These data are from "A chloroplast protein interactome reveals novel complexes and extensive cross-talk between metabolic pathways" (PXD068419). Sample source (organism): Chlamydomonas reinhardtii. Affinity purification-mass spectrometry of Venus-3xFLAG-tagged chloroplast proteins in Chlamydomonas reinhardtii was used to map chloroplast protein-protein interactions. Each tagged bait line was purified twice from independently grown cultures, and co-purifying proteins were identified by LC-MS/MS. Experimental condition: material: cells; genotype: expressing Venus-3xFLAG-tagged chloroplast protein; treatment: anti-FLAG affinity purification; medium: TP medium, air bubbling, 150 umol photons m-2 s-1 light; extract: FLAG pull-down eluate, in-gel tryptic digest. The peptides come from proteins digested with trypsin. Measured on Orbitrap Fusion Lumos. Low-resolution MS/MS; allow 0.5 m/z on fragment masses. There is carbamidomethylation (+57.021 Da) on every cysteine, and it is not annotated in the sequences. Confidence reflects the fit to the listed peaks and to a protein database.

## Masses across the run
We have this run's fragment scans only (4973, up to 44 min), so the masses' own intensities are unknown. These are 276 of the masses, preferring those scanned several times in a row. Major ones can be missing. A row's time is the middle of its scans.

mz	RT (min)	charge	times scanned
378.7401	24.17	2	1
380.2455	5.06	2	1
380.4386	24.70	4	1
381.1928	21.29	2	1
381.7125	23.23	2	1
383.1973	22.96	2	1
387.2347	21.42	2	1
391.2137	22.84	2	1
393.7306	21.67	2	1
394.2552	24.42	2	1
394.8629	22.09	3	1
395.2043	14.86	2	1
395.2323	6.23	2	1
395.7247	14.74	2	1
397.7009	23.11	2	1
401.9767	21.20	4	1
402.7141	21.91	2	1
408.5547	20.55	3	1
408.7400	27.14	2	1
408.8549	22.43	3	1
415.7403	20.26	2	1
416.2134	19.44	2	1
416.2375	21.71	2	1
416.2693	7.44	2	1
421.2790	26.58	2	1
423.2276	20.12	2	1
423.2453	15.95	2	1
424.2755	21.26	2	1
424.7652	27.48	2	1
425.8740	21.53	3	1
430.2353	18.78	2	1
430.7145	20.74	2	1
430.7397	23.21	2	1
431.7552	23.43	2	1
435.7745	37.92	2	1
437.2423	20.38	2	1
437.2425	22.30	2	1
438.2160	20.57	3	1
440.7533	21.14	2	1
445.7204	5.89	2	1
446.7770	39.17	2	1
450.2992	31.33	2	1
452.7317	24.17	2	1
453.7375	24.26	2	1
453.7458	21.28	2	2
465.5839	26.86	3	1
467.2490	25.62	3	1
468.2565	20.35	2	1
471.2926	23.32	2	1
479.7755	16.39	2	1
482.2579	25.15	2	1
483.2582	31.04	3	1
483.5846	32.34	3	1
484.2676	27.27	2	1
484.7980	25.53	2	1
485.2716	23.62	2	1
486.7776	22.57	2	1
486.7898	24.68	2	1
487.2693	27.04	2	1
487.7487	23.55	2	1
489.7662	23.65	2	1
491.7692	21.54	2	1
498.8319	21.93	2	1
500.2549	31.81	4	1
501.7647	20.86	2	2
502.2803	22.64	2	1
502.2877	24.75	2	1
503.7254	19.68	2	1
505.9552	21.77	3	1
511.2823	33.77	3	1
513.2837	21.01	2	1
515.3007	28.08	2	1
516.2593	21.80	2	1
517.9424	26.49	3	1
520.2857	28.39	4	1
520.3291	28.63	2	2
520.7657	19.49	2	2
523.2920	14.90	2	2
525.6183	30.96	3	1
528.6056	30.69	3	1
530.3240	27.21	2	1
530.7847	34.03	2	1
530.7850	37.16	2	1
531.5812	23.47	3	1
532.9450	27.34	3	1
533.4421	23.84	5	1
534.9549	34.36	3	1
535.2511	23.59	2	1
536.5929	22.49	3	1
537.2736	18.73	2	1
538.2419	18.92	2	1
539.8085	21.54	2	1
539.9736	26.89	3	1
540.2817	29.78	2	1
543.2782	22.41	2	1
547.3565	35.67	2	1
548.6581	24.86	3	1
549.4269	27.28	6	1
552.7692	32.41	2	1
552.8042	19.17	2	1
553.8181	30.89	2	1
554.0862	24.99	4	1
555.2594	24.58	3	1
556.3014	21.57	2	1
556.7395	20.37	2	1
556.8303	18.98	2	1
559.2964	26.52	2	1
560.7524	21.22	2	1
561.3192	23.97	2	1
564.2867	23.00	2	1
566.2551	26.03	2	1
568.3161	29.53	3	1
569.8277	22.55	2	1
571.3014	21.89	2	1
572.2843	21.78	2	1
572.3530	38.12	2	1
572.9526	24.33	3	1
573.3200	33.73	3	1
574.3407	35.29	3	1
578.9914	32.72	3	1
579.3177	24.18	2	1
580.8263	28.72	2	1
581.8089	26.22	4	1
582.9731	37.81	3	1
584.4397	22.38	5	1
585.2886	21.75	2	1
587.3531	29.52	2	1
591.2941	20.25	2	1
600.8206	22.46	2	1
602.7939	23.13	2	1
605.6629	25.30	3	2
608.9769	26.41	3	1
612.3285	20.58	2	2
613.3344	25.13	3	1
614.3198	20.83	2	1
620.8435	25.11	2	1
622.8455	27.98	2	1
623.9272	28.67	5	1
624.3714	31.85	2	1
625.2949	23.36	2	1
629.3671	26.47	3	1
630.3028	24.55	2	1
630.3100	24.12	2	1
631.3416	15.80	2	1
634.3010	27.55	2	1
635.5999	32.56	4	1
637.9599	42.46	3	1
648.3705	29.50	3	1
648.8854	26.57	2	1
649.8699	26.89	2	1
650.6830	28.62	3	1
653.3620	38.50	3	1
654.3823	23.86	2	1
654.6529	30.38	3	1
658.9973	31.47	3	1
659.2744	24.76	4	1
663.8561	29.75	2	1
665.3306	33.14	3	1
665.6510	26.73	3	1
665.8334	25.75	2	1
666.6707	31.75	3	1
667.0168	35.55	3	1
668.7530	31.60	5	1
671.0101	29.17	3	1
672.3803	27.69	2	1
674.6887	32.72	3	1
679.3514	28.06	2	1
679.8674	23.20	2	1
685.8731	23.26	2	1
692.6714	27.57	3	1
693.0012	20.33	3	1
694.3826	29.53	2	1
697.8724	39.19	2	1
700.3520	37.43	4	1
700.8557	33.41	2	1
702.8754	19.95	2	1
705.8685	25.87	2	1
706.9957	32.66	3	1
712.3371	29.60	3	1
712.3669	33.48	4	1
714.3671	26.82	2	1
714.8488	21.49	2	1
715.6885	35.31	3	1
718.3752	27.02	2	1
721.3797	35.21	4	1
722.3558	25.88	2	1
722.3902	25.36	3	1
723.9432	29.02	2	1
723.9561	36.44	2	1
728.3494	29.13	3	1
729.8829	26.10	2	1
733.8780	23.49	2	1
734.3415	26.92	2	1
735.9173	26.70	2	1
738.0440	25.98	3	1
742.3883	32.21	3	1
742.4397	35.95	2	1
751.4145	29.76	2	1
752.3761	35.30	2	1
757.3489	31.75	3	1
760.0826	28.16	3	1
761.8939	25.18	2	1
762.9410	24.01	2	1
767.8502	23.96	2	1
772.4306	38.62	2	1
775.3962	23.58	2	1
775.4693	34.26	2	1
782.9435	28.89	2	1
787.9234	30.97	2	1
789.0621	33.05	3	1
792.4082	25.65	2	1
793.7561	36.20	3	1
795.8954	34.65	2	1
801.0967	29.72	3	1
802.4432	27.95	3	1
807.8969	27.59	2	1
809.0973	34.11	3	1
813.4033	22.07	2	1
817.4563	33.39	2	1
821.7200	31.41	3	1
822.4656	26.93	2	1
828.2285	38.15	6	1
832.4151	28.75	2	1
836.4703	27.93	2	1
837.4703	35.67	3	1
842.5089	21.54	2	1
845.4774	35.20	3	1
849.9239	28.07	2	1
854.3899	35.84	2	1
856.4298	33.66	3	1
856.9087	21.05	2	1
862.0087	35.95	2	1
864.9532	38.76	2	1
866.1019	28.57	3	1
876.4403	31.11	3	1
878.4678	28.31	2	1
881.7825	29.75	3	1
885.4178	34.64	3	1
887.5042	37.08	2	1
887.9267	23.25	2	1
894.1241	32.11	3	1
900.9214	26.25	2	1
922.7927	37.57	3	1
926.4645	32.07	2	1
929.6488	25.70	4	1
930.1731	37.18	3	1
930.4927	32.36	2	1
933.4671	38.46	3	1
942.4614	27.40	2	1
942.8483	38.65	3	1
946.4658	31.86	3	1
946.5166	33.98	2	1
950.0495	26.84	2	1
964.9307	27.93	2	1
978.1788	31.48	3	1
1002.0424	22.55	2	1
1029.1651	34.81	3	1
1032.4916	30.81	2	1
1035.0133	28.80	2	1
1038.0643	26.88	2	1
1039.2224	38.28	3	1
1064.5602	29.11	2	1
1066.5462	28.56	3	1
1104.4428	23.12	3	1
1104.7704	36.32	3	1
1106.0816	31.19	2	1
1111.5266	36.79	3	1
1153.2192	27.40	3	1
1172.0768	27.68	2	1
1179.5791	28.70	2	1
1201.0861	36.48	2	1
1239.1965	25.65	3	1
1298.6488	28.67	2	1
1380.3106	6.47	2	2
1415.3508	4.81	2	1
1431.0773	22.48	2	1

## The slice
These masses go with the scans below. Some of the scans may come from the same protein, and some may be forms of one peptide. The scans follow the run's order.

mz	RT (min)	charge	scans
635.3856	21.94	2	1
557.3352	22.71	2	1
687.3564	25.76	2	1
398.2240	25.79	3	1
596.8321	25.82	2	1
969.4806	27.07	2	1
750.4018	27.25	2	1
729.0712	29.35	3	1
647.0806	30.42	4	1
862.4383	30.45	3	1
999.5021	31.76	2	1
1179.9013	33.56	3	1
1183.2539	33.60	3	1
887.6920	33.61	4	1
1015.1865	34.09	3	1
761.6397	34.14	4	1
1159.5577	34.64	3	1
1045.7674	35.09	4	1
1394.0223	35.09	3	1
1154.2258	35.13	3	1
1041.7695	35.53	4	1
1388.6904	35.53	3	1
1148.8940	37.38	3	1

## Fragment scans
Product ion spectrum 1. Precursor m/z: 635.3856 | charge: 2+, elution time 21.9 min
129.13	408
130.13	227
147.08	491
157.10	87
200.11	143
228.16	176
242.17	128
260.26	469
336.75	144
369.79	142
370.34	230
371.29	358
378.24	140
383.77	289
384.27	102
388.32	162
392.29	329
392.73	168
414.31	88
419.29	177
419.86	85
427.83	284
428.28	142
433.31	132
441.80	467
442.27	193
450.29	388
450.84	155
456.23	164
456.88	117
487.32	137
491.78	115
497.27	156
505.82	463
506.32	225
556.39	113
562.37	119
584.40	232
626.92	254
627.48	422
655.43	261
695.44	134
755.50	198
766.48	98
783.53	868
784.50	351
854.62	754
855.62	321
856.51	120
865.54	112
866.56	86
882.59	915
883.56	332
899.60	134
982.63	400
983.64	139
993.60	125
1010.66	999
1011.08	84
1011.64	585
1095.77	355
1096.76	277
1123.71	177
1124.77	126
Putative peptide: RKEAVAQVQIK (prob. 99%)
From: Small ribosomal subunit protein uS9c (rps9, O20029)
Peak assignments:
1010.66  b9
882.59  b8
783.53  b7
147.08  y1
260.26  y2
441.80  b8(2+)
505.82  b9(2+)
129.13  a1
371.29  y3-NH3
784.50  b7+i
883.56  b8+i
392.29  b7(2+)
655.43  b6
584.40  b5
370.34  y3-H2O
755.50  a7
1123.71  b10
388.32  y3
487.32  y4
242.17  y2-H2O
1124.77  b10+i
993.60  b9-NH3
556.39  a5
865.54  b8-NH3
766.48  b7-NH3
414.31  b3

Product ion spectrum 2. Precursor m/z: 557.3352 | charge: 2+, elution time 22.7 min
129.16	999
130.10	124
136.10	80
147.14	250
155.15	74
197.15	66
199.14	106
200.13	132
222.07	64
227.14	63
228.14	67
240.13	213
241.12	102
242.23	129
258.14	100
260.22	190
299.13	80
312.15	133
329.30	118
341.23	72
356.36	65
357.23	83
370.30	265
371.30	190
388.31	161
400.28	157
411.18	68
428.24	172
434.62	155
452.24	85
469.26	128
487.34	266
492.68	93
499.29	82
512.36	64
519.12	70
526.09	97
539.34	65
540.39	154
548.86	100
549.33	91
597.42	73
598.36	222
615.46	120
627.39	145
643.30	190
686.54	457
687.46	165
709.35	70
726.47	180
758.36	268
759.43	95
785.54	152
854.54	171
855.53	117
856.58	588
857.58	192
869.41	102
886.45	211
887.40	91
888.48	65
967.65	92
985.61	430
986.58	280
Compared with scan 1, this peptide measures about 156.10 Da lighter. Recurring here: scan 1's y1, y2, y3 and y4. Moved by the same mass: scan 1's b3 to 258.14 (b2 here), b5 to 428.24 (b4 here), b6 to 499.29 (b5 here), b7 to 627.39 (b6 here), b8 to 726.47 (b7 here).
Putative peptide: KEAVAQVQIK (prob. 99%)
From: Small ribosomal subunit protein uS9c (rps9, O20029)
Peak assignments:
129.16  y1-H2O
856.58  y8
686.54  y6
985.61  y9
986.58  y9+i
487.34  y4
370.30  y3-H2O
147.14  y1
598.36  y5-NH3
240.13  b2-H2O
857.58  y8+i
260.22  y2
726.47  b7
428.24  b4
854.54  b8
687.46  y6+i
388.31  y3
400.28  a4
785.54  y7
627.39  b6
312.15  b3-NH3
242.23  y2-H2O
615.46  y5
329.30  b3
855.53  b8+i
258.14  b2
967.65  b9
499.29  b5
597.42  y5-H2O
709.35  b7-NH3
411.18  b4-NH3

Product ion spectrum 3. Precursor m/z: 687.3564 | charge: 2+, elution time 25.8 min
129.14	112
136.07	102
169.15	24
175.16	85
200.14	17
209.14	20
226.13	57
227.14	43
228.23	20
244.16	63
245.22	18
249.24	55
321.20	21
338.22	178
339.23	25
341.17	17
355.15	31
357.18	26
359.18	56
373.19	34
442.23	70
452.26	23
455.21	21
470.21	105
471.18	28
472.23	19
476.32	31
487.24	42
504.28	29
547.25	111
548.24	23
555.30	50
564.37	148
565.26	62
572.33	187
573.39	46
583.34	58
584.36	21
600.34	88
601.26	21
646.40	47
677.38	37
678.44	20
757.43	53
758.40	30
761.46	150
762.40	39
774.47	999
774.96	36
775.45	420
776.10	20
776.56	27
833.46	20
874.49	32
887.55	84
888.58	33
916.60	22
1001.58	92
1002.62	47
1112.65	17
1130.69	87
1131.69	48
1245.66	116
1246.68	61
Putative peptide: KDENIPLPEYR (prob. 99%)
From: 30S ribosomal protein 3, chloroplastic (CHLRE_02g083950v5, A8I8A3)
Peak assignments:
774.47  y6
572.33  a5
338.22  y2
564.37  y4
1245.66  y10
547.25  y4-NH3
470.21  b4-NH3
136.07  Imm-Y
1001.58  y8
600.34  b5
1130.69  y9
175.16  y1
887.55  y7
244.16  b2
565.26  y4+i
1246.68  y10+i
583.34  b5-NH3
226.13  b2-H2O
757.43  y6-NH3
1131.69  y9+i
1002.62  y8+i
487.24  b4
677.38  y5
373.19  b3
888.58  y7+i
355.15  b3-H2O
758.40  y6-NH3+i
471.18  b4-NH3+i
548.24  y4-NH3+i
601.26  b5+i
321.20  y2-NH3
584.36  b5-NH3+i
1112.65  y9-H2O

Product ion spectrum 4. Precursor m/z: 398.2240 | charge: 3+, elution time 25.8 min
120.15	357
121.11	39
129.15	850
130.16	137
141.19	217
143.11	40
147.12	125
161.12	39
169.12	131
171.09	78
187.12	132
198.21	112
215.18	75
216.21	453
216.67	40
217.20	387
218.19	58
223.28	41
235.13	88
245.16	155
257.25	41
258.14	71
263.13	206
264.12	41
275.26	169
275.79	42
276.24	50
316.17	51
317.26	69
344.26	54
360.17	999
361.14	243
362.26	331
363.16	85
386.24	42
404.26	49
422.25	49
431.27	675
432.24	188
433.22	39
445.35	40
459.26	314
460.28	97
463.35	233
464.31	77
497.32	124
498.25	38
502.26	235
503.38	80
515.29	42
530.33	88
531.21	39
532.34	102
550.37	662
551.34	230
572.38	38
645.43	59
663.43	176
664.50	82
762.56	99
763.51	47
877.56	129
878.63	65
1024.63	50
Putative peptide: APFDVLSTSKK (prob. 99%)
From: Small ribosomal subunit protein uS9c (rps9, O20029)
Peak assignments:
129.15  y1-H2O
431.27  b4
550.37  y5
120.15  Imm-F
362.26  y3
463.35  y4
551.34  y5+i
141.19  a2
432.24  b4+i
663.43  y6
275.26  y2
169.12  b2
877.56  y8
147.12  y1
532.34  y5-H2O
762.56  y7
530.33  b5
363.16  y3+i
664.50  y6+i
464.31  y4+i
258.14  y2-NH3
878.63  y8+i
645.43  y6-H2O
344.26  y3-H2O
316.17  b3
1024.63  y9
763.51  y7+i
275.79  y5(2+)
445.35  y4-H2O
531.21  b5+i

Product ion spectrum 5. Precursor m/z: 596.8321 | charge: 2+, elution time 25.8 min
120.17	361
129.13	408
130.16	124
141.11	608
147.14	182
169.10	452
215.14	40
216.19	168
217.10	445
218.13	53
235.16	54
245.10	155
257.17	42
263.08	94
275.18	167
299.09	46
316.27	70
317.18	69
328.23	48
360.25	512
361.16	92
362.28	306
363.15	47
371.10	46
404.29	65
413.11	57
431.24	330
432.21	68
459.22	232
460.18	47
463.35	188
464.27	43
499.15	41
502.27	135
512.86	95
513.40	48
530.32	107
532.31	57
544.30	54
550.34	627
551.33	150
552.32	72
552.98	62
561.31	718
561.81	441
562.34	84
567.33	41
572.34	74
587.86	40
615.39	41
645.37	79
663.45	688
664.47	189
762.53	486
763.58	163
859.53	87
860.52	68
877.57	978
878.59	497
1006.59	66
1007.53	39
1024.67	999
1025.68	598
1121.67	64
The same neutral mass as scan 4, at another charge and at about the same time. Recurring here: that scan's y2, y3, y4, y5, y6, y7, y8 and y9.
Putative peptide: APFDVLSTSKK (prob. 99%)
From: Small ribosomal subunit protein uS9c (rps9, O20029)
Peak assignments:
1024.67  y9
877.57  y8
561.31  y10(2+)
663.45  y6
550.34  y5
141.11  a2
1025.68  y9+i
878.59  y8+i
762.53  y7
169.10  b2
129.13  y1-H2O
120.17  Imm-F
431.24  b4
362.28  y3
664.47  y6+i
463.35  y4
147.14  y1
275.18  y2
763.58  y7+i
551.33  y5+i
502.27  a5
530.32  b5
512.86  y9(2+)
859.53  y8-H2O
645.37  y6-H2O
316.27  b3
432.21  b4+i
1006.59  y9-H2O
1121.67  y10
413.11  b4-H2O
532.31  y5-H2O
363.15  y3+i
464.27  y4+i
257.17  y2-H2O
615.39  a6
587.86  prec-H2O(2+)

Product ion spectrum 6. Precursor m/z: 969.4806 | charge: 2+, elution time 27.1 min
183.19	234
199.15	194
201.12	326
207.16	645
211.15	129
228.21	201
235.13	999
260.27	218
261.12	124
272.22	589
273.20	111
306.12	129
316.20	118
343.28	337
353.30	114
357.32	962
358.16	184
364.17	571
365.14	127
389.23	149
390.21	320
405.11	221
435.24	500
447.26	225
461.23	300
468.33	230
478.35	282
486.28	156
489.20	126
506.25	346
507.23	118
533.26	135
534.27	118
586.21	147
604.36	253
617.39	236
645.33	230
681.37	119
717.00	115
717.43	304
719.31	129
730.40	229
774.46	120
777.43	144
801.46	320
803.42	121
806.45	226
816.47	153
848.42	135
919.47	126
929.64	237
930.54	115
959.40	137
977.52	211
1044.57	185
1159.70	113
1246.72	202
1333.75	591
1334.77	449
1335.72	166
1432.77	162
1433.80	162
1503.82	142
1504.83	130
Putative peptide: YAEAAVSSDDKALMEPLK (prob. 99%)
From: 30S ribosomal protein 3, chloroplastic (CHLRE_02g083950v5, A8I8A3)
Peak assignments:
235.13  b2
357.32  y3
207.16  a2
1333.75  y12
364.17  b3
435.24  b4
1334.77  y12+i
506.25  b5
801.46  y7
478.35  a5
929.64  y8
617.39  y5
468.33  y4-H2O
730.40  y6
260.27  y2
1246.72  y11
1044.57  y9
358.16  y3+i
1433.80  y13+i
1432.77  y13
486.28  y4
1503.82  y14
1504.83  y14+i
365.14  b3+i
507.23  b5+i
717.00  y13(2+)
930.54  y8+i
1159.70  y10

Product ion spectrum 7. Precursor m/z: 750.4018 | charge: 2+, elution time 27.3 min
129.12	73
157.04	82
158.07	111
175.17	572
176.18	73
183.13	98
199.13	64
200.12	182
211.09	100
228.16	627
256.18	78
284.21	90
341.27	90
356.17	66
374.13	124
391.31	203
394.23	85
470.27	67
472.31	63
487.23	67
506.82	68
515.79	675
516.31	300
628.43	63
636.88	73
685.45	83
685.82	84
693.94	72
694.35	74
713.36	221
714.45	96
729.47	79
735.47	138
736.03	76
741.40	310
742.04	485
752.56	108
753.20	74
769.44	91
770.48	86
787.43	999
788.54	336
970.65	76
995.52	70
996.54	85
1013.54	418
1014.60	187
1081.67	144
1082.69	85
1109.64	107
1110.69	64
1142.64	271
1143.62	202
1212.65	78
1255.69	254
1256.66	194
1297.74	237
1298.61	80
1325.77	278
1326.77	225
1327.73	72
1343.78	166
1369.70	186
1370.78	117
Putative peptide: INLESRPWISER (prob. 99%)
From: 30S ribosomal protein 3, chloroplastic (CHLRE_02g083950v5, A8I8A3)
Peak assignments:
787.43  y6
515.79  y8(2+)
228.16  b2
175.17  y1
1013.54  y8-NH3
788.54  y6+i
741.40  prec-H2O(2+)
1325.77  b11
1142.64  y9-NH3
1255.69  y10-NH3
1297.74  a11
1326.77  b11+i
713.36  b6
391.31  y3
1143.62  y9-NH3+i
1256.66  y10-NH3+i
1014.60  y8-NH3+i
1369.70  y11-NH3
200.12  a2
1081.67  a9
374.13  y3-NH3
1370.78  y11-NH3+i
158.07  y1-NH3
1109.64  b9
211.09  b2-NH3
714.45  b6+i
769.44  y6-H2O
341.27  b3
996.54  b8
394.23  y6(2+)
694.35  y11(2+)
636.88  y10(2+)
506.82  y8-H2O(2+)
470.27  b4
487.23  y4-NH3
1110.69  b9+i
472.31  y7(2+)

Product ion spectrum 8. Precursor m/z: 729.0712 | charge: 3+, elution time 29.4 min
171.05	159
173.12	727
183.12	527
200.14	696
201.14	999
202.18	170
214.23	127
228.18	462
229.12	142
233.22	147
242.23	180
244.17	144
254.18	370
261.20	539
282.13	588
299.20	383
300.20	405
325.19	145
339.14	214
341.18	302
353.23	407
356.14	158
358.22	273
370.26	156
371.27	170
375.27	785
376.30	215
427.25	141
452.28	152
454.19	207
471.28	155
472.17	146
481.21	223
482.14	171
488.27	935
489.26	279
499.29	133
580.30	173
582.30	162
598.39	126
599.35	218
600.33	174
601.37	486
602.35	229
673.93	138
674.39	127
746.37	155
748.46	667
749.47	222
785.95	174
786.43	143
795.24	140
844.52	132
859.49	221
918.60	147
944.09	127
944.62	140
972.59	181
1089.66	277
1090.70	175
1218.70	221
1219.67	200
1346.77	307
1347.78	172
Putative peptide: EAVAQVQIKEGNGLFIINNK (prob. 99%)
From: Small ribosomal subunit protein uS9c (rps9, O20029)
Peak assignments:
201.14  b2
488.27  y4
375.27  y3
173.12  a2
748.46  y6
261.20  y2
183.12  b2-H2O
601.37  y5
353.23  b4-H2O
300.20  b3
1346.77  y12
489.26  y4+i
1089.66  y10
358.22  y3-NH3
602.35  y5+i
749.47  y6+i
1218.70  y11
376.30  y3+i
1219.67  y11+i
1090.70  y10+i
580.30  b6-H2O
1347.78  y12+i
371.27  b4
471.28  y4-NH3 or a5
918.60  y8
244.17  y2-NH3
673.93  y12(2+)
499.29  b5
598.39  b6

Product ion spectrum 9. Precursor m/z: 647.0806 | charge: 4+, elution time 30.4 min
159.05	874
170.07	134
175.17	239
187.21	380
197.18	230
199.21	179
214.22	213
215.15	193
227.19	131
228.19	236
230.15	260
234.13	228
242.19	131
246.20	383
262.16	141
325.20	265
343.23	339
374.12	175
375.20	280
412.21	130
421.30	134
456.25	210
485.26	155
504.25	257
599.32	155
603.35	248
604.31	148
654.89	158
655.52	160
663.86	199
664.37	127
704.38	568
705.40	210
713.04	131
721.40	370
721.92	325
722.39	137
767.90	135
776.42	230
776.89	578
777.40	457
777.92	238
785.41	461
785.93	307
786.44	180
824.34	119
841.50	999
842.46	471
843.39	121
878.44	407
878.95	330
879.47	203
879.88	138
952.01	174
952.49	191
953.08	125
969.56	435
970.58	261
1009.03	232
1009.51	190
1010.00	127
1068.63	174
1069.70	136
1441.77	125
Putative peptide: LTQLINFWQDEEVKHTVEEAR (prob. 99%)
From: 30S ribosomal protein 3, chloroplastic (CHLRE_02g083950v5, A8I8A3)
Peak assignments:
841.50  y7
159.05  Imm-W
704.38  y6
842.46  y7+i
785.41  y13(2+)
969.56  y8
878.44  y14(2+)
246.20  y2
187.21  a2
721.40  y12(2+)
343.23  b3
375.20  y3
325.20  b3-H2O
970.58  y8+i
504.25  y4
603.35  y5
175.17  y1
228.19  y2-H2O
1009.03  y16(2+)
776.42  y13-H2O(2+)
197.18  b2-H2O
705.40  y6+i
456.25  b4
663.86  y11(2+)
952.01  y15(2+)
1068.63  y9
654.89  y11-H2O(2+)
485.26  y8(2+)
599.32  y10(2+)
1069.70  y9+i
421.30  y7(2+)
1441.77  y12

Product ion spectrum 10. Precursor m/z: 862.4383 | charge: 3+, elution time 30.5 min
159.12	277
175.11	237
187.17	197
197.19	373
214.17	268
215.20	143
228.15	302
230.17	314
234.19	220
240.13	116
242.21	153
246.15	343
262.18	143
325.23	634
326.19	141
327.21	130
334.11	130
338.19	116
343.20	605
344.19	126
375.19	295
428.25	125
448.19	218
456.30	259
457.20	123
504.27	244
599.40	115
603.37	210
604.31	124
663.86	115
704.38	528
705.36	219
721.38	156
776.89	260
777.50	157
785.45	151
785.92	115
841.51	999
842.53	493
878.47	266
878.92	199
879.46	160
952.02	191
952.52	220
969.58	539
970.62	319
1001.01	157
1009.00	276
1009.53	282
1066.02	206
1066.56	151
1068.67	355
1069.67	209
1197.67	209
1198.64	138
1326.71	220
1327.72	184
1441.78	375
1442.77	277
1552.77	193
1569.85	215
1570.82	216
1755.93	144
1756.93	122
Same neutral mass as scan 9, at another charge and at about the same time. Recurring here: that scan's y10(2+), y11(2+), y12, y12(2+), y13(2+), y14(2+), y15(2+) and y16(2+).
Putative peptide: LTQLINFWQDEEVKHTVEEAR (prob. 99%)
From: 30S ribosomal protein 3, chloroplastic (CHLRE_02g083950v5, A8I8A3)
Peak assignments:
841.51  y7
325.23  b3-H2O
343.20  b3
969.58  y8
704.38  y6
842.53  y7+i
1441.78  y12
197.19  b2-H2O
1068.67  y9
246.15  y2
970.62  y8+i
228.15  y2-H2O
375.19  y3
1442.77  y12+i
159.12  Imm-W
1009.00  y16(2+)
878.47  y14(2+)
456.30  b4
504.27  y4
175.11  y1
1326.71  y11
705.36  y6+i
1570.82  y13+i
1569.85  y13
603.37  y5
1069.67  y9+i
1197.67  y10
187.17  a2
1552.77  y13-NH3
952.02  y15(2+)
1327.72  y11+i
721.38  y12(2+)
785.45  y13(2+)
1755.93  y14
1198.64  y10+i
1756.93  y14+i
599.40  y10(2+)
663.86  y11(2+)

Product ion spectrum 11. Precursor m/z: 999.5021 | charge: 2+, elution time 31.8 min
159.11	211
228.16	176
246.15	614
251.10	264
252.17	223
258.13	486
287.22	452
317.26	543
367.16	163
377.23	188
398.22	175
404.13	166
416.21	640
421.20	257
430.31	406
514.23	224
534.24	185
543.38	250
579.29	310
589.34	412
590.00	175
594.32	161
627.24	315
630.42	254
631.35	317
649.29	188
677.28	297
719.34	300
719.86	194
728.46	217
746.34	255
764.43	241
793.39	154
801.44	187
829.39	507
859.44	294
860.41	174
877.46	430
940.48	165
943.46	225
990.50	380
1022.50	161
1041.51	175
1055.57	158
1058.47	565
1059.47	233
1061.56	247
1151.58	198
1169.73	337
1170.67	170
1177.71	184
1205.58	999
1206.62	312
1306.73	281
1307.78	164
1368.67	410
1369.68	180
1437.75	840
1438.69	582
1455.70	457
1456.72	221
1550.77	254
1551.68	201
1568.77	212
Putative peptide: SAQEYLHNDFYSLLAVK (prob. 99%)
From: Small ribosomal subunit protein uS9c (rps9, O20029)
Peak assignments:
1205.58  b10
416.21  b4
246.15  y2
1058.47  b9
317.26  y3
829.39  b7
1455.70  b12
287.22  b3
1368.67  b11
430.31  y4
990.50  prec-H2O(2+)
1169.73  y10
1206.62  b10+i
579.29  b5
1306.73  y11
1550.77  b13-H2O
630.42  y6
543.38  y5
1059.47  b9+i
943.46  b8
1456.72  b12+i
728.46  b12(2+)
1568.77  b13
159.11  b2
1151.58  y10-H2O
801.44  a7
1369.68  b11+i
228.16  y2-H2O
1041.51  b9-NH3
398.22  b4-H2O
1170.67  y10+i
940.48  y8
1307.78  y11+i
1055.57  y9
793.39  y7

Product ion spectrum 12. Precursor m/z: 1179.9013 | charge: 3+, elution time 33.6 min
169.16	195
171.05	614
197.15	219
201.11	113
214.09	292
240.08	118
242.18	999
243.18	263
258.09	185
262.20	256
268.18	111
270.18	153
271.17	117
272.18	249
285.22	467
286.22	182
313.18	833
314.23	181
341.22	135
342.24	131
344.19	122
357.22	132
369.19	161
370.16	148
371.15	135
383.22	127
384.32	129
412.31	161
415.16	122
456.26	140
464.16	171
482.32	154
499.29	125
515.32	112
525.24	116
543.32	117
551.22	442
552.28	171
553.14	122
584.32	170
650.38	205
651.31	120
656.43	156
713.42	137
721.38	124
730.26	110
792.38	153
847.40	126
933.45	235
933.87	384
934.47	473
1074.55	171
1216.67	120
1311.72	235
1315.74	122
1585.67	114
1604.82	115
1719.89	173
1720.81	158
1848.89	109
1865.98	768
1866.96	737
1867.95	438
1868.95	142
Putative peptide: VAAAVGDLEGAELDDFVPALASDRYAEAAVSSDDK (prob. 90%)
From: 30S ribosomal protein 3, chloroplastic (CHLRE_02g083950v5, A8I8A3)
Peak assignments:
242.18  b3
313.18  b4
1865.98  y18
1866.96  y18+i
171.05  b2
285.22  a4
551.22  y5
933.87  y18(2+)
262.20  y2
1311.72  b14 or y12
650.38  y6
1719.89  y34(2+)
464.16  y4
552.28  y5+i
584.32  b7
412.31  b5
656.43  y12(2+) or b14(2+)
792.38  y8
384.32  a5
721.38  y7
1848.89  y18-NH3

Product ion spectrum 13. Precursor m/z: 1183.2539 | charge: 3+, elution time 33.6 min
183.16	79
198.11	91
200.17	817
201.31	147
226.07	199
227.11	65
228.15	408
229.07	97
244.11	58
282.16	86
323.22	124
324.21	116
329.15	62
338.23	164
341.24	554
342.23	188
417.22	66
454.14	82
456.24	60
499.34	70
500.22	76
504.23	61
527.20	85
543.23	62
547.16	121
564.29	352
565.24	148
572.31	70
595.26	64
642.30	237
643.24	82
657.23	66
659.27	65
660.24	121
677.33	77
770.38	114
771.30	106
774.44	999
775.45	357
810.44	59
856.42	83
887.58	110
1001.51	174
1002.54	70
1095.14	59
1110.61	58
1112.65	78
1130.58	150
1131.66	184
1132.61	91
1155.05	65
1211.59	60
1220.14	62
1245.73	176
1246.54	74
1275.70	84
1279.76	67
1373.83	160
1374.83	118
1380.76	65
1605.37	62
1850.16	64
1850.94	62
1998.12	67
Compared with scan 3, this peptide measures about 2174.04 Da heavier. The peaks in common include scan 3's y2, y4, y5, y6, y7, y8, y9 and y10.
Putative peptide: NLLPQDWDQINVDFFSNKKDENIPLPEYR (prob. 90%)
From: 30S ribosomal protein 3, chloroplastic (CHLRE_02g083950v5, A8I8A3)
Peak assignments:
774.44  y6
200.17  a2
341.24  b3
228.15  b2
775.45  y6+i
564.29  y4
1245.73  y10
1001.51  y8
338.23  y2
1373.83  y11
1130.58  y9
565.24  y4+i
323.22  b3-H2O
1374.83  y11+i
887.58  y7
856.42  y21(3+)
1112.65  y9-H2O
677.33  y5
1246.54  y10+i
1002.54  y8+i
1850.16  y15
1110.61  b9

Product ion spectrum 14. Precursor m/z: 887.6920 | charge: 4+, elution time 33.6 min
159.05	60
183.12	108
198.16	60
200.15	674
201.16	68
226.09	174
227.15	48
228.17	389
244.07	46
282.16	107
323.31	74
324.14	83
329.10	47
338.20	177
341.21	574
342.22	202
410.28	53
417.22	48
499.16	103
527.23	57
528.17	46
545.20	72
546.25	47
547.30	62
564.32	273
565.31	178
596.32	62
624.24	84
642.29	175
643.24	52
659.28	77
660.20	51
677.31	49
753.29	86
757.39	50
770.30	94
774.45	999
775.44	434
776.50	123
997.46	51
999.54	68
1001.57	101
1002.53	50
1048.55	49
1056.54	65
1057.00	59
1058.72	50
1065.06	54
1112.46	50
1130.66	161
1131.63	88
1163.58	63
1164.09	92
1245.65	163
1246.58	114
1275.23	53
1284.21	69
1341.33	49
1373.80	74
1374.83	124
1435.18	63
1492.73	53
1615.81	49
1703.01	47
The same neutral mass as scan 13, in a different charge state and at about the same time. The peaks in common include scan 13's y2, y4, y5, y6, y8, y9, y10 and y11.
Putative peptide: NLLPQDWDQINVDFFSNKKDENIPLPEYR (prob. 99%)
From: 30S ribosomal protein 3, chloroplastic (CHLRE_02g083950v5, A8I8A3)
Peak assignments:
774.45  y6
200.15  a2
341.21  b3
775.44  y6+i
228.17  b2
564.32  y4
338.20  y2
1245.65  y10
1130.66  y9
1246.58  y10+i
1001.57  y8
1131.63  y9+i
324.14  b3-NH3
659.28  y5-H2O
1373.80  y11
323.31  b3-H2O
1056.54  y17(2+)
1163.58  y19(2+)
547.30  y4-NH3
159.05  Imm-W
1492.73  b25(2+)
410.28  a4
757.39  y6-NH3
1002.53  y8+i
1341.33  y22(2+)
1615.81  y13
677.31  y5
1703.01  y14

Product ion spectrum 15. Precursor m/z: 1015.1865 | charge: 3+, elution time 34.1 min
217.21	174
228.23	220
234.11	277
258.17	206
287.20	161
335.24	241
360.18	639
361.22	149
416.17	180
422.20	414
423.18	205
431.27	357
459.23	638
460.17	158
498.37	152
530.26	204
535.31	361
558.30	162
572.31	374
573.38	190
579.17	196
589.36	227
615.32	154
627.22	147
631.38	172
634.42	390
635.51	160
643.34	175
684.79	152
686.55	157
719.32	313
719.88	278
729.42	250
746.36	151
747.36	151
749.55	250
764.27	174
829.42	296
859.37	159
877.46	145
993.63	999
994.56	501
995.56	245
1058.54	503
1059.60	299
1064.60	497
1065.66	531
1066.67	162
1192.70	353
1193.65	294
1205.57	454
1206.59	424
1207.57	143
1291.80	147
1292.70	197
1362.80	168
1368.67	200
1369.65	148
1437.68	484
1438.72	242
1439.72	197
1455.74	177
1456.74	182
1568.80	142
Compared with scan 11, this peptide measures about 1045.55 Da heavier. Shared peaks include scan 11's b4, b5, b7, b9, b10, b11, b12 and b13. Moved by the same mass: scan 11's y2 to 1291.80 (y12 here), y3 to 1362.80 (y13 here).
Putative peptide: SAQEYLHNDFYSLLAVKAPFDVLSTSK (prob. 99%)
From: Small ribosomal subunit protein uS9c (rps9, O20029)
Peak assignments:
993.63  y9 or y18(2+)
1065.66  b19-H2O(2+)
1058.54  b9
1064.60  y10
1437.68  b12-H2O
1205.57  b10
1206.59  b10+i
422.20  y4
634.42  y6
535.31  y5
1192.70  y11
1059.60  b9+i
829.42  b7
1193.65  y11+i
234.11  y2
749.55  y7
729.42  y14-H2O(2+)
1438.72  b12-H2O+i
335.24  y3
1368.67  b11
579.17  b5
1456.74  b12+i
416.17  b4
1455.74  b12
217.21  y2-NH3
1362.80  y13
287.20  b3
635.51  y6+i
684.79  b11(2+)
1369.65  b11+i
1291.80  y12
1568.80  b13

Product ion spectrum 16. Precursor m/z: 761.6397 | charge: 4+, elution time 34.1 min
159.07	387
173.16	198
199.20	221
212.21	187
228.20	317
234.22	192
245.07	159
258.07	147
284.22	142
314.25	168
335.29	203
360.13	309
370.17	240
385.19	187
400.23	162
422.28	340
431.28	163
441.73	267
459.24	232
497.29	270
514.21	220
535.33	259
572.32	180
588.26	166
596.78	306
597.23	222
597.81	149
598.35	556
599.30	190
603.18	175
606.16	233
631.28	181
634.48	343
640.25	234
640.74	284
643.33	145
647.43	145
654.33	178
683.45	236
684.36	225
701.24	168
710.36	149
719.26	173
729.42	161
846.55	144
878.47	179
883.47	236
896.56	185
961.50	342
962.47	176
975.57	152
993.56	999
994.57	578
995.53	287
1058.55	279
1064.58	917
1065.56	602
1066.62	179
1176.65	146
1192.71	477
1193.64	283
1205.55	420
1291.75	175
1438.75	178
Same neutral mass as scan 15, in a different charge state and at about the same time. The peaks in common include that scan's y2, y3, y4, y5, y6, y10, y11 and y12.
Putative peptide: SAQEYLHNDFYSLLAVKAPFDVLSTSK (prob. 99%)
From: Small ribosomal subunit protein uS9c (rps9, O20029)
Peak assignments:
993.56  y9
1064.58  y10
1065.56  y10+i
994.57  y9+i
1192.71  y11
1205.55  b10
159.07  b2
634.48  y6
422.28  y4
596.78  y11(2+)
1193.64  y11+i
1058.55  b9
497.29  y9(2+)
535.33  y5
335.29  y3
234.22  y2
896.56  y8
878.47  y8-H2O
1291.75  y12
701.24  y19(3+)
729.42  y14-H2O(2+)
975.57  y9-H2O
1176.65  y21(2+)

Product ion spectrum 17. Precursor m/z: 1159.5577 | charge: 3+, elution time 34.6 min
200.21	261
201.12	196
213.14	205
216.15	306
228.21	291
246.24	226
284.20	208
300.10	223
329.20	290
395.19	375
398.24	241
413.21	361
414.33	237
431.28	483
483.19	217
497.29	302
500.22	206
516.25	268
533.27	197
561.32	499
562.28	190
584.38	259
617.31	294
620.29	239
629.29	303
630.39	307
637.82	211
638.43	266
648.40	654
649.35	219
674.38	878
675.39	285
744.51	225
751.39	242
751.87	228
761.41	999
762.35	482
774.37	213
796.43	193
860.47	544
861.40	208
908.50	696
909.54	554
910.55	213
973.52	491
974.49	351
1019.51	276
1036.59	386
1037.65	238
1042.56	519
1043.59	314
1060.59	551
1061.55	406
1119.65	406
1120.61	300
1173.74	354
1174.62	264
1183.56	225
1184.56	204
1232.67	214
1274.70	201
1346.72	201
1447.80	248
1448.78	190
Putative peptide: KADM[+15.9949]VSPDLSLTNLESTFTNLM[+15.9949]QFSGGENAVK (prob. 99%)
From: Small ribosomal subunit protein uS9c (rps9, O20029)
Peak assignments:
761.41  y8
674.38  y7
908.50  y9
648.40  b6
1060.59  b10
860.47  b8
1042.56  b10-H2O
561.32  b5
973.52  b9
431.28  y4
762.35  y8+i
1061.55  b10+i
1036.59  y10
413.21  y4-H2O
1173.74  b11
974.49  b9+i
1043.59  b10-H2O+i
630.39  b6-H2O
216.15  y4(2+)
617.31  y6
228.21  y2-H2O
675.39  y7+i
1019.51  y10-NH3
1174.62  b11+i
200.21  b2
751.39  b14(2+)
1037.65  y10+i
246.24  y2
1183.56  y11
649.35  b6+i
637.82  b12(2+)
861.40  b8+i
1184.56  y11+i
1274.70  b12
562.28  b5+i

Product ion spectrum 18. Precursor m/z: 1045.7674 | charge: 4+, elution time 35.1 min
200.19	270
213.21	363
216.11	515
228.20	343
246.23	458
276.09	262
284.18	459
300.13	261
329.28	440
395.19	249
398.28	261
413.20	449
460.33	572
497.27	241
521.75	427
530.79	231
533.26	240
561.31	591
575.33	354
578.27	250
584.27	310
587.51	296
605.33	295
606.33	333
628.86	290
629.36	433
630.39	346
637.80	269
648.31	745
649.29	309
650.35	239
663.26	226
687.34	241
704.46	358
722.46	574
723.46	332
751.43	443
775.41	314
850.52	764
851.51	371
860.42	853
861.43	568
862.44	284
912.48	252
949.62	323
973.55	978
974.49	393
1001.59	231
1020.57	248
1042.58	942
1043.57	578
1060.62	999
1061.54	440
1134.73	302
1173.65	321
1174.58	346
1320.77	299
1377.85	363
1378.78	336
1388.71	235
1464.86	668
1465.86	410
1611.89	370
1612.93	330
Compared with scan 17, the neutral mass is about 703.39 Da heavier. Recurring here: that scan's b6, b8, b9, b10, b11, b12(2+), b14(2+) and y2. Shifted by that mass: that scan's y4 to 1134.73 (y10 here), y6 to 1320.77 (y12 here), y7 to 1377.85 (y13 here), y8 to 1464.86 (y14 here), y9 to 1611.89 (y15 here).
Putative peptide: KADM[+15.9949]VSPDLSLTNLESTFTNLM[+15.9949]QFSGGENAVKFDTIVK (prob. 99%)
From: Small ribosomal subunit protein uS9c (rps9, O20029)
Peak assignments:
1060.62  b10
973.55  b9
860.42  b8
850.52  y7
648.31  b6
1464.86  y14
561.31  b5
722.46  y6
460.33  y4
861.43  b8+i
246.23  y2
751.43  b14(2+)
1061.54  b10+i
1465.86  y14+i
974.49  b9+i
851.51  y7+i
1611.89  y15
1377.85  y13
575.33  y5
228.20  y2-H2O
1378.78  y13+i
723.46  y6+i
1612.93  y15+i
949.62  y8
1173.65  b11
649.29  b6+i
1134.73  y10
1320.77  y12
587.51  b11(2+)
628.86  b12-H2O(2+)
200.19  b2
637.80  b12(2+)
1020.57  y9
533.26  a5
1388.71  b13
530.79  b10(2+)

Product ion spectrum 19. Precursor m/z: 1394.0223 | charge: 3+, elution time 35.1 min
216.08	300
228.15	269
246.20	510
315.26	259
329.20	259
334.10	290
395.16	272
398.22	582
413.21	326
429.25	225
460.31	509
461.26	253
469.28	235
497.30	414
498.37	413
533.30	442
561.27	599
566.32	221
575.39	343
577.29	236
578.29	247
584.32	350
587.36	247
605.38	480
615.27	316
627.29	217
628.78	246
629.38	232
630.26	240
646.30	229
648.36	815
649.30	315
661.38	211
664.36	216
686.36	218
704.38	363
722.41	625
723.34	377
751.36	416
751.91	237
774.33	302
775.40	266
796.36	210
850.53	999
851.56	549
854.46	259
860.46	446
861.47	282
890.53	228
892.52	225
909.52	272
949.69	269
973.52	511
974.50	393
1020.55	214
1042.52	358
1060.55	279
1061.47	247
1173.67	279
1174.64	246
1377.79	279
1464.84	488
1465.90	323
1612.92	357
The same neutral mass as scan 18, at another charge and at about the same time. The peaks in common include that scan's y4, y5, y6, y7, y8, y9, y13 and y14.
Putative peptide: KADM[+15.9949]VSPDLSLTNLESTFTNLM[+15.9949]QFSGGENAVKFDTIVK (prob. 90%)
From: Small ribosomal subunit protein uS9c (rps9, O20029)
Peak assignments:
850.53  y7
648.36  b6
722.41  y6
561.27  b5
851.56  y7+i
973.52  b9
246.20  y2
460.31  y4
1464.84  y14
860.46  b8
751.36  b14(2+)
974.50  b9+i
723.34  y6+i
1042.52  b10-H2O
575.39  y5
1465.90  y14+i
649.30  b6+i
861.47  b8+i
1060.55  b10
1377.79  y13
1173.67  b11
228.15  y2-H2O
949.69  y8
315.26  b3
587.36  b11(2+)
1174.64  b11+i
630.26  b6-H2O
1020.55  y9

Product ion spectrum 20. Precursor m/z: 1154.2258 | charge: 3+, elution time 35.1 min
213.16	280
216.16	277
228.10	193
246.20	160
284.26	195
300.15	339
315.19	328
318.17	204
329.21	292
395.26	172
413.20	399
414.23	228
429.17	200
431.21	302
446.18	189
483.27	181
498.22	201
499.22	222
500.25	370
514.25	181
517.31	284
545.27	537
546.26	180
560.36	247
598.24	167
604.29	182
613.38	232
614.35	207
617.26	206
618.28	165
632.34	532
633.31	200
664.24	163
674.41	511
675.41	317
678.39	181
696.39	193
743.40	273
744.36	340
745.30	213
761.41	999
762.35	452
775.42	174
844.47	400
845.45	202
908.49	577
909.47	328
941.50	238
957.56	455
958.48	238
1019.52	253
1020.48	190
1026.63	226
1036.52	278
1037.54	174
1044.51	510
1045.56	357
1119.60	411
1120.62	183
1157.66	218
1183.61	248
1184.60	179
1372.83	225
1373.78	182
Against scan 17, this peptide measures about 16.00 Da lighter. Shared peaks include scan 17's y4, y4(2+), y6, y7, y8, y9, y10 and y11. Shifted by that mass: that scan's b5 to 545.27, b6 to 632.34, b8 to 844.47, b9 to 957.56, b10 to 1044.51.
Putative peptide: KADMVSPDLSLTNLESTFTNLM[+15.9949]QFSGGENAVK (prob. 99%)
From: Small ribosomal subunit protein uS9c (rps9, O20029)
Peak assignments:
761.41  y8
908.49  y9
545.27  b5
632.34  b6
674.41  y7
1044.51  b10
957.56  b9
762.35  y8+i
844.47  b8
413.20  y4-H2O
1045.56  b10+i
744.36  y8-NH3
315.19  b3
909.47  y9+i
431.21  y4
517.31  a5
1036.52  y10
216.16  y4(2+)
743.40  y8-H2O or b14(2+)
1019.52  y10-NH3
1183.61  y11
560.36  y5
958.48  b9+i
1372.83  b13
1157.66  b11
745.30  y8-NH3+i
617.26  y6
845.45  b8+i
633.31  b6+i
429.17  b4-NH3
228.10  y2-H2O
1020.48  y10-NH3+i
446.18  b4
1373.78  b13+i
546.26  b5+i
1184.60  y11+i
1037.54  y10+i
246.20  y2

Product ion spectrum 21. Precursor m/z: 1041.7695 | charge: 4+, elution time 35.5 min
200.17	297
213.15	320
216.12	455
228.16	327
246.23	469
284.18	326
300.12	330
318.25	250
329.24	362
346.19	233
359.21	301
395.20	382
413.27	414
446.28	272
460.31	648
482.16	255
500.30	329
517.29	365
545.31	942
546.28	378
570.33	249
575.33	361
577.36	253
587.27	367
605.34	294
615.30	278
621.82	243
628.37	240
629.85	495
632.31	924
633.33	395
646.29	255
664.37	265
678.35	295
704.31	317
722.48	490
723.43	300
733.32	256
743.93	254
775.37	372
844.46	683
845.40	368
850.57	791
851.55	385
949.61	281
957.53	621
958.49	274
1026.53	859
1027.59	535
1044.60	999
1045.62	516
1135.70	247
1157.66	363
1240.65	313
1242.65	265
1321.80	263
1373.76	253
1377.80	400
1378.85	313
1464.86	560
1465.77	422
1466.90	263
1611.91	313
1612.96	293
Against scan 18, this peptide measures about 15.99 Da lighter. The peaks in common include scan 18's y4, y5, y6, y7, y8, y13, y14 and y15. Shifted by that mass: that scan's b5 to 545.31, b6 to 632.31, b8 to 844.46, b9 to 957.53, b10 to 1044.60.
Putative peptide: KADMVSPDLSLTNLESTFTNLM[+15.9949]QFSGGENAVKFDTIVK (prob. 99%)
From: Small ribosomal subunit protein uS9c (rps9, O20029)
Peak assignments:
1044.60  b10
545.31  b5
632.31  b6
850.57  y7
844.46  b8
460.31  y4
957.53  b9
1464.86  y14
1045.62  b10+i
629.85  b12(2+)
722.48  y6
246.23  y2
1465.77  y14+i
1377.80  y13
633.33  b6+i
851.55  y7+i
546.28  b5+i
845.40  b8+i
1157.66  b11
575.33  y5
228.16  y2-H2O
1240.65  y34(3+) or b12-H2O
1378.85  y13+i
1611.91  y15
359.21  y3
723.43  y6+i
200.17  b2
1612.96  y15+i
949.61  y8
615.30  b6-NH3
958.49  b9+i
446.28  b4
733.32  y20-H2O(3+) or y14(2+)
570.33  b11-H2O(2+)

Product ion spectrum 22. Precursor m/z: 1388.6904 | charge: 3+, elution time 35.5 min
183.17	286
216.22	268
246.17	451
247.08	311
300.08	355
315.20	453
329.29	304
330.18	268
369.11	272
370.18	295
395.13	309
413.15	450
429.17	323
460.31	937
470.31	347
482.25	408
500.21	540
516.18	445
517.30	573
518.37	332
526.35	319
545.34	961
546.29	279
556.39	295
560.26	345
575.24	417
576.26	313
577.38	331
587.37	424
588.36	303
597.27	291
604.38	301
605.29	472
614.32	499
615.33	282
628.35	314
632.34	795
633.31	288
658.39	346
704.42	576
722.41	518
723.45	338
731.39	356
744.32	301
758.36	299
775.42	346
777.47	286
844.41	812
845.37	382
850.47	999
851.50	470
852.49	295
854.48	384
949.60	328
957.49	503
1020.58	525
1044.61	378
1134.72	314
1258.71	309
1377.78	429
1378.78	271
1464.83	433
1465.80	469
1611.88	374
Same neutral mass as scan 21, in a different charge state and at about the same time. Recurring here: that scan's y4, y5, y6, y7, y8, y13, y14 and y15.
Putative peptide: KADMVSPDLSLTNLESTFTNLM[+15.9949]QFSGGENAVKFDTIVK (prob. 99%)
From: Small ribosomal subunit protein uS9c (rps9, O20029)
Peak assignments:
850.47  y7
545.34  b5
460.31  y4
844.41  b8
632.34  b6
1020.58  y9
722.41  y6
957.49  b9
614.32  b6-H2O
851.50  y7+i
1465.80  y14+i
315.20  b3
246.17  y2
1464.83  y14
1377.78  y13
575.24  y5
845.37  b8+i
1044.61  b10
1611.88  y15
949.60  y8
429.17  b4-NH3
1134.72  y10
1258.71  b12
633.31  b6+i
183.17  b2-NH3
546.29  b5+i
1378.78  y13+i

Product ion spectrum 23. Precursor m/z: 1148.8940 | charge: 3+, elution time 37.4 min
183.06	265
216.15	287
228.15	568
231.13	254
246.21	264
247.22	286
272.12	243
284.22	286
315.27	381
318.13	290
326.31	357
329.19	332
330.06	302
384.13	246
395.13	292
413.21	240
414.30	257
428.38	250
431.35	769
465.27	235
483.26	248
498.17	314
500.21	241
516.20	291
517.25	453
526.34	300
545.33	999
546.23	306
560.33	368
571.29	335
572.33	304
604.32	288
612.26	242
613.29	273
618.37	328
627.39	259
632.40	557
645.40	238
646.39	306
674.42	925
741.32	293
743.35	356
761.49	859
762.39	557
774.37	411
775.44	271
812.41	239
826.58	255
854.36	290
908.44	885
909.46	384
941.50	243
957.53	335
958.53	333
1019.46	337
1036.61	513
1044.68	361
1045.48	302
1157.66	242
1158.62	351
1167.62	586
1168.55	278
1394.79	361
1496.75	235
Relative to scan 20, the neutral mass is about 16.00 Da lighter. Recurring here: scan 20's y2, y4, y4(2+), y5, y7, y8, y9 and y10. Shifted by that mass: scan 20's y11 to 1167.62.
Putative peptide: KADMVSPDLSLTNLESTFTNLMQFSGGENAVK (prob. 99%)
From: Small ribosomal subunit protein uS9c (rps9, O20029)
Peak assignments:
545.33  b5
674.42  y7
908.44  y9
761.49  y8
431.35  y4
1167.62  y11
632.40  b6
1036.61  y10
909.46  y9+i
315.27  b3
560.33  y5
1044.68  b10
1394.79  y13
957.53  b9
546.23  b5+i
1045.48  b10+i
604.32  a6
216.15  y4(2+)
1168.55  y11+i
246.21  y2
414.30  y4-NH3
1157.66  b11

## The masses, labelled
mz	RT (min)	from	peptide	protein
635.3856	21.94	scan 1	RKEAVAQVQIK	rps9
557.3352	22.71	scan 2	KEAVAQVQIK	rps9
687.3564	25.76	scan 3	KDENIPLPEYR	30S ribosomal protein 3, chloroplastic (A8I8A3)
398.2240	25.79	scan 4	APFDVLSTSKK	rps9
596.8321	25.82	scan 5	APFDVLSTSKK	rps9
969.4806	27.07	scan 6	YAEAAVSSDDKALMEPLK	30S ribosomal protein 3, chloroplastic (A8I8A3)
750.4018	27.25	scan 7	INLESRPWISER	30S ribosomal protein 3, chloroplastic (A8I8A3)
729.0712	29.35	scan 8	EAVAQVQIKEGNGLFIINNK	rps9
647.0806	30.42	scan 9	LTQLINFWQDEEVKHTVEEAR	30S ribosomal protein 3, chloroplastic (A8I8A3)
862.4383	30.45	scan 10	LTQLINFWQDEEVKHTVEEAR	30S ribosomal protein 3, chloroplastic (A8I8A3)
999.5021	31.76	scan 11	SAQEYLHNDFYSLLAVK	rps9
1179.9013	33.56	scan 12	VAAAVGDLEGAELDDFVPALASDRYAEAAVSSDDK	30S ribosomal protein 3, chloroplastic (A8I8A3)
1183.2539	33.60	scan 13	NLLPQDWDQINVDFFSNKKDENIPLPEYR	30S ribosomal protein 3, chloroplastic (A8I8A3)
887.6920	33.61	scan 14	NLLPQDWDQINVDFFSNKKDENIPLPEYR	30S ribosomal protein 3, chloroplastic (A8I8A3)
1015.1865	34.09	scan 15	SAQEYLHNDFYSLLAVKAPFDVLSTSK	rps9
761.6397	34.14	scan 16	SAQEYLHNDFYSLLAVKAPFDVLSTSK	rps9
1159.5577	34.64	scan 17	KADM[+15.9949]VSPDLSLTNLESTFTNLM[+15.9949]QFSGGENAVK	rps9
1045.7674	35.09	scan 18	KADM[+15.9949]VSPDLSLTNLESTFTNLM[+15.9949]QFSGGENAVKFDTIVK	rps9
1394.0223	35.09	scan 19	KADM[+15.9949]VSPDLSLTNLESTFTNLM[+15.9949]QFSGGENAVKFDTIVK	rps9
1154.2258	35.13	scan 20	KADMVSPDLSLTNLESTFTNLM[+15.9949]QFSGGENAVK	rps9
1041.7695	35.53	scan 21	KADMVSPDLSLTNLESTFTNLM[+15.9949]QFSGGENAVKFDTIVK	rps9
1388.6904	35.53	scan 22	KADMVSPDLSLTNLESTFTNLM[+15.9949]QFSGGENAVKFDTIVK	rps9
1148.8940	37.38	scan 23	KADMVSPDLSLTNLESTFTNLMQFSGGENAVK	rps9

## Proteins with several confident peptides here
- Scans 1, 2, 4, 5, 8, 11, 15, 16, 17, 18, 19, 20, 21, 22 and 23: 8 peptides of Small ribosomal subunit protein uS9c (rps9, O20029). These scans cover residues 11-97 of its 191 residues.
- Scans 3, 6, 7, 9, 10, 12, 13 and 14: 6 peptides of 30S ribosomal protein 3, chloroplastic (CHLRE_02g083950v5, A8I8A3). These scans cover residues 127-168, 176-204, 247-258 and 267-287 of its 298 residues.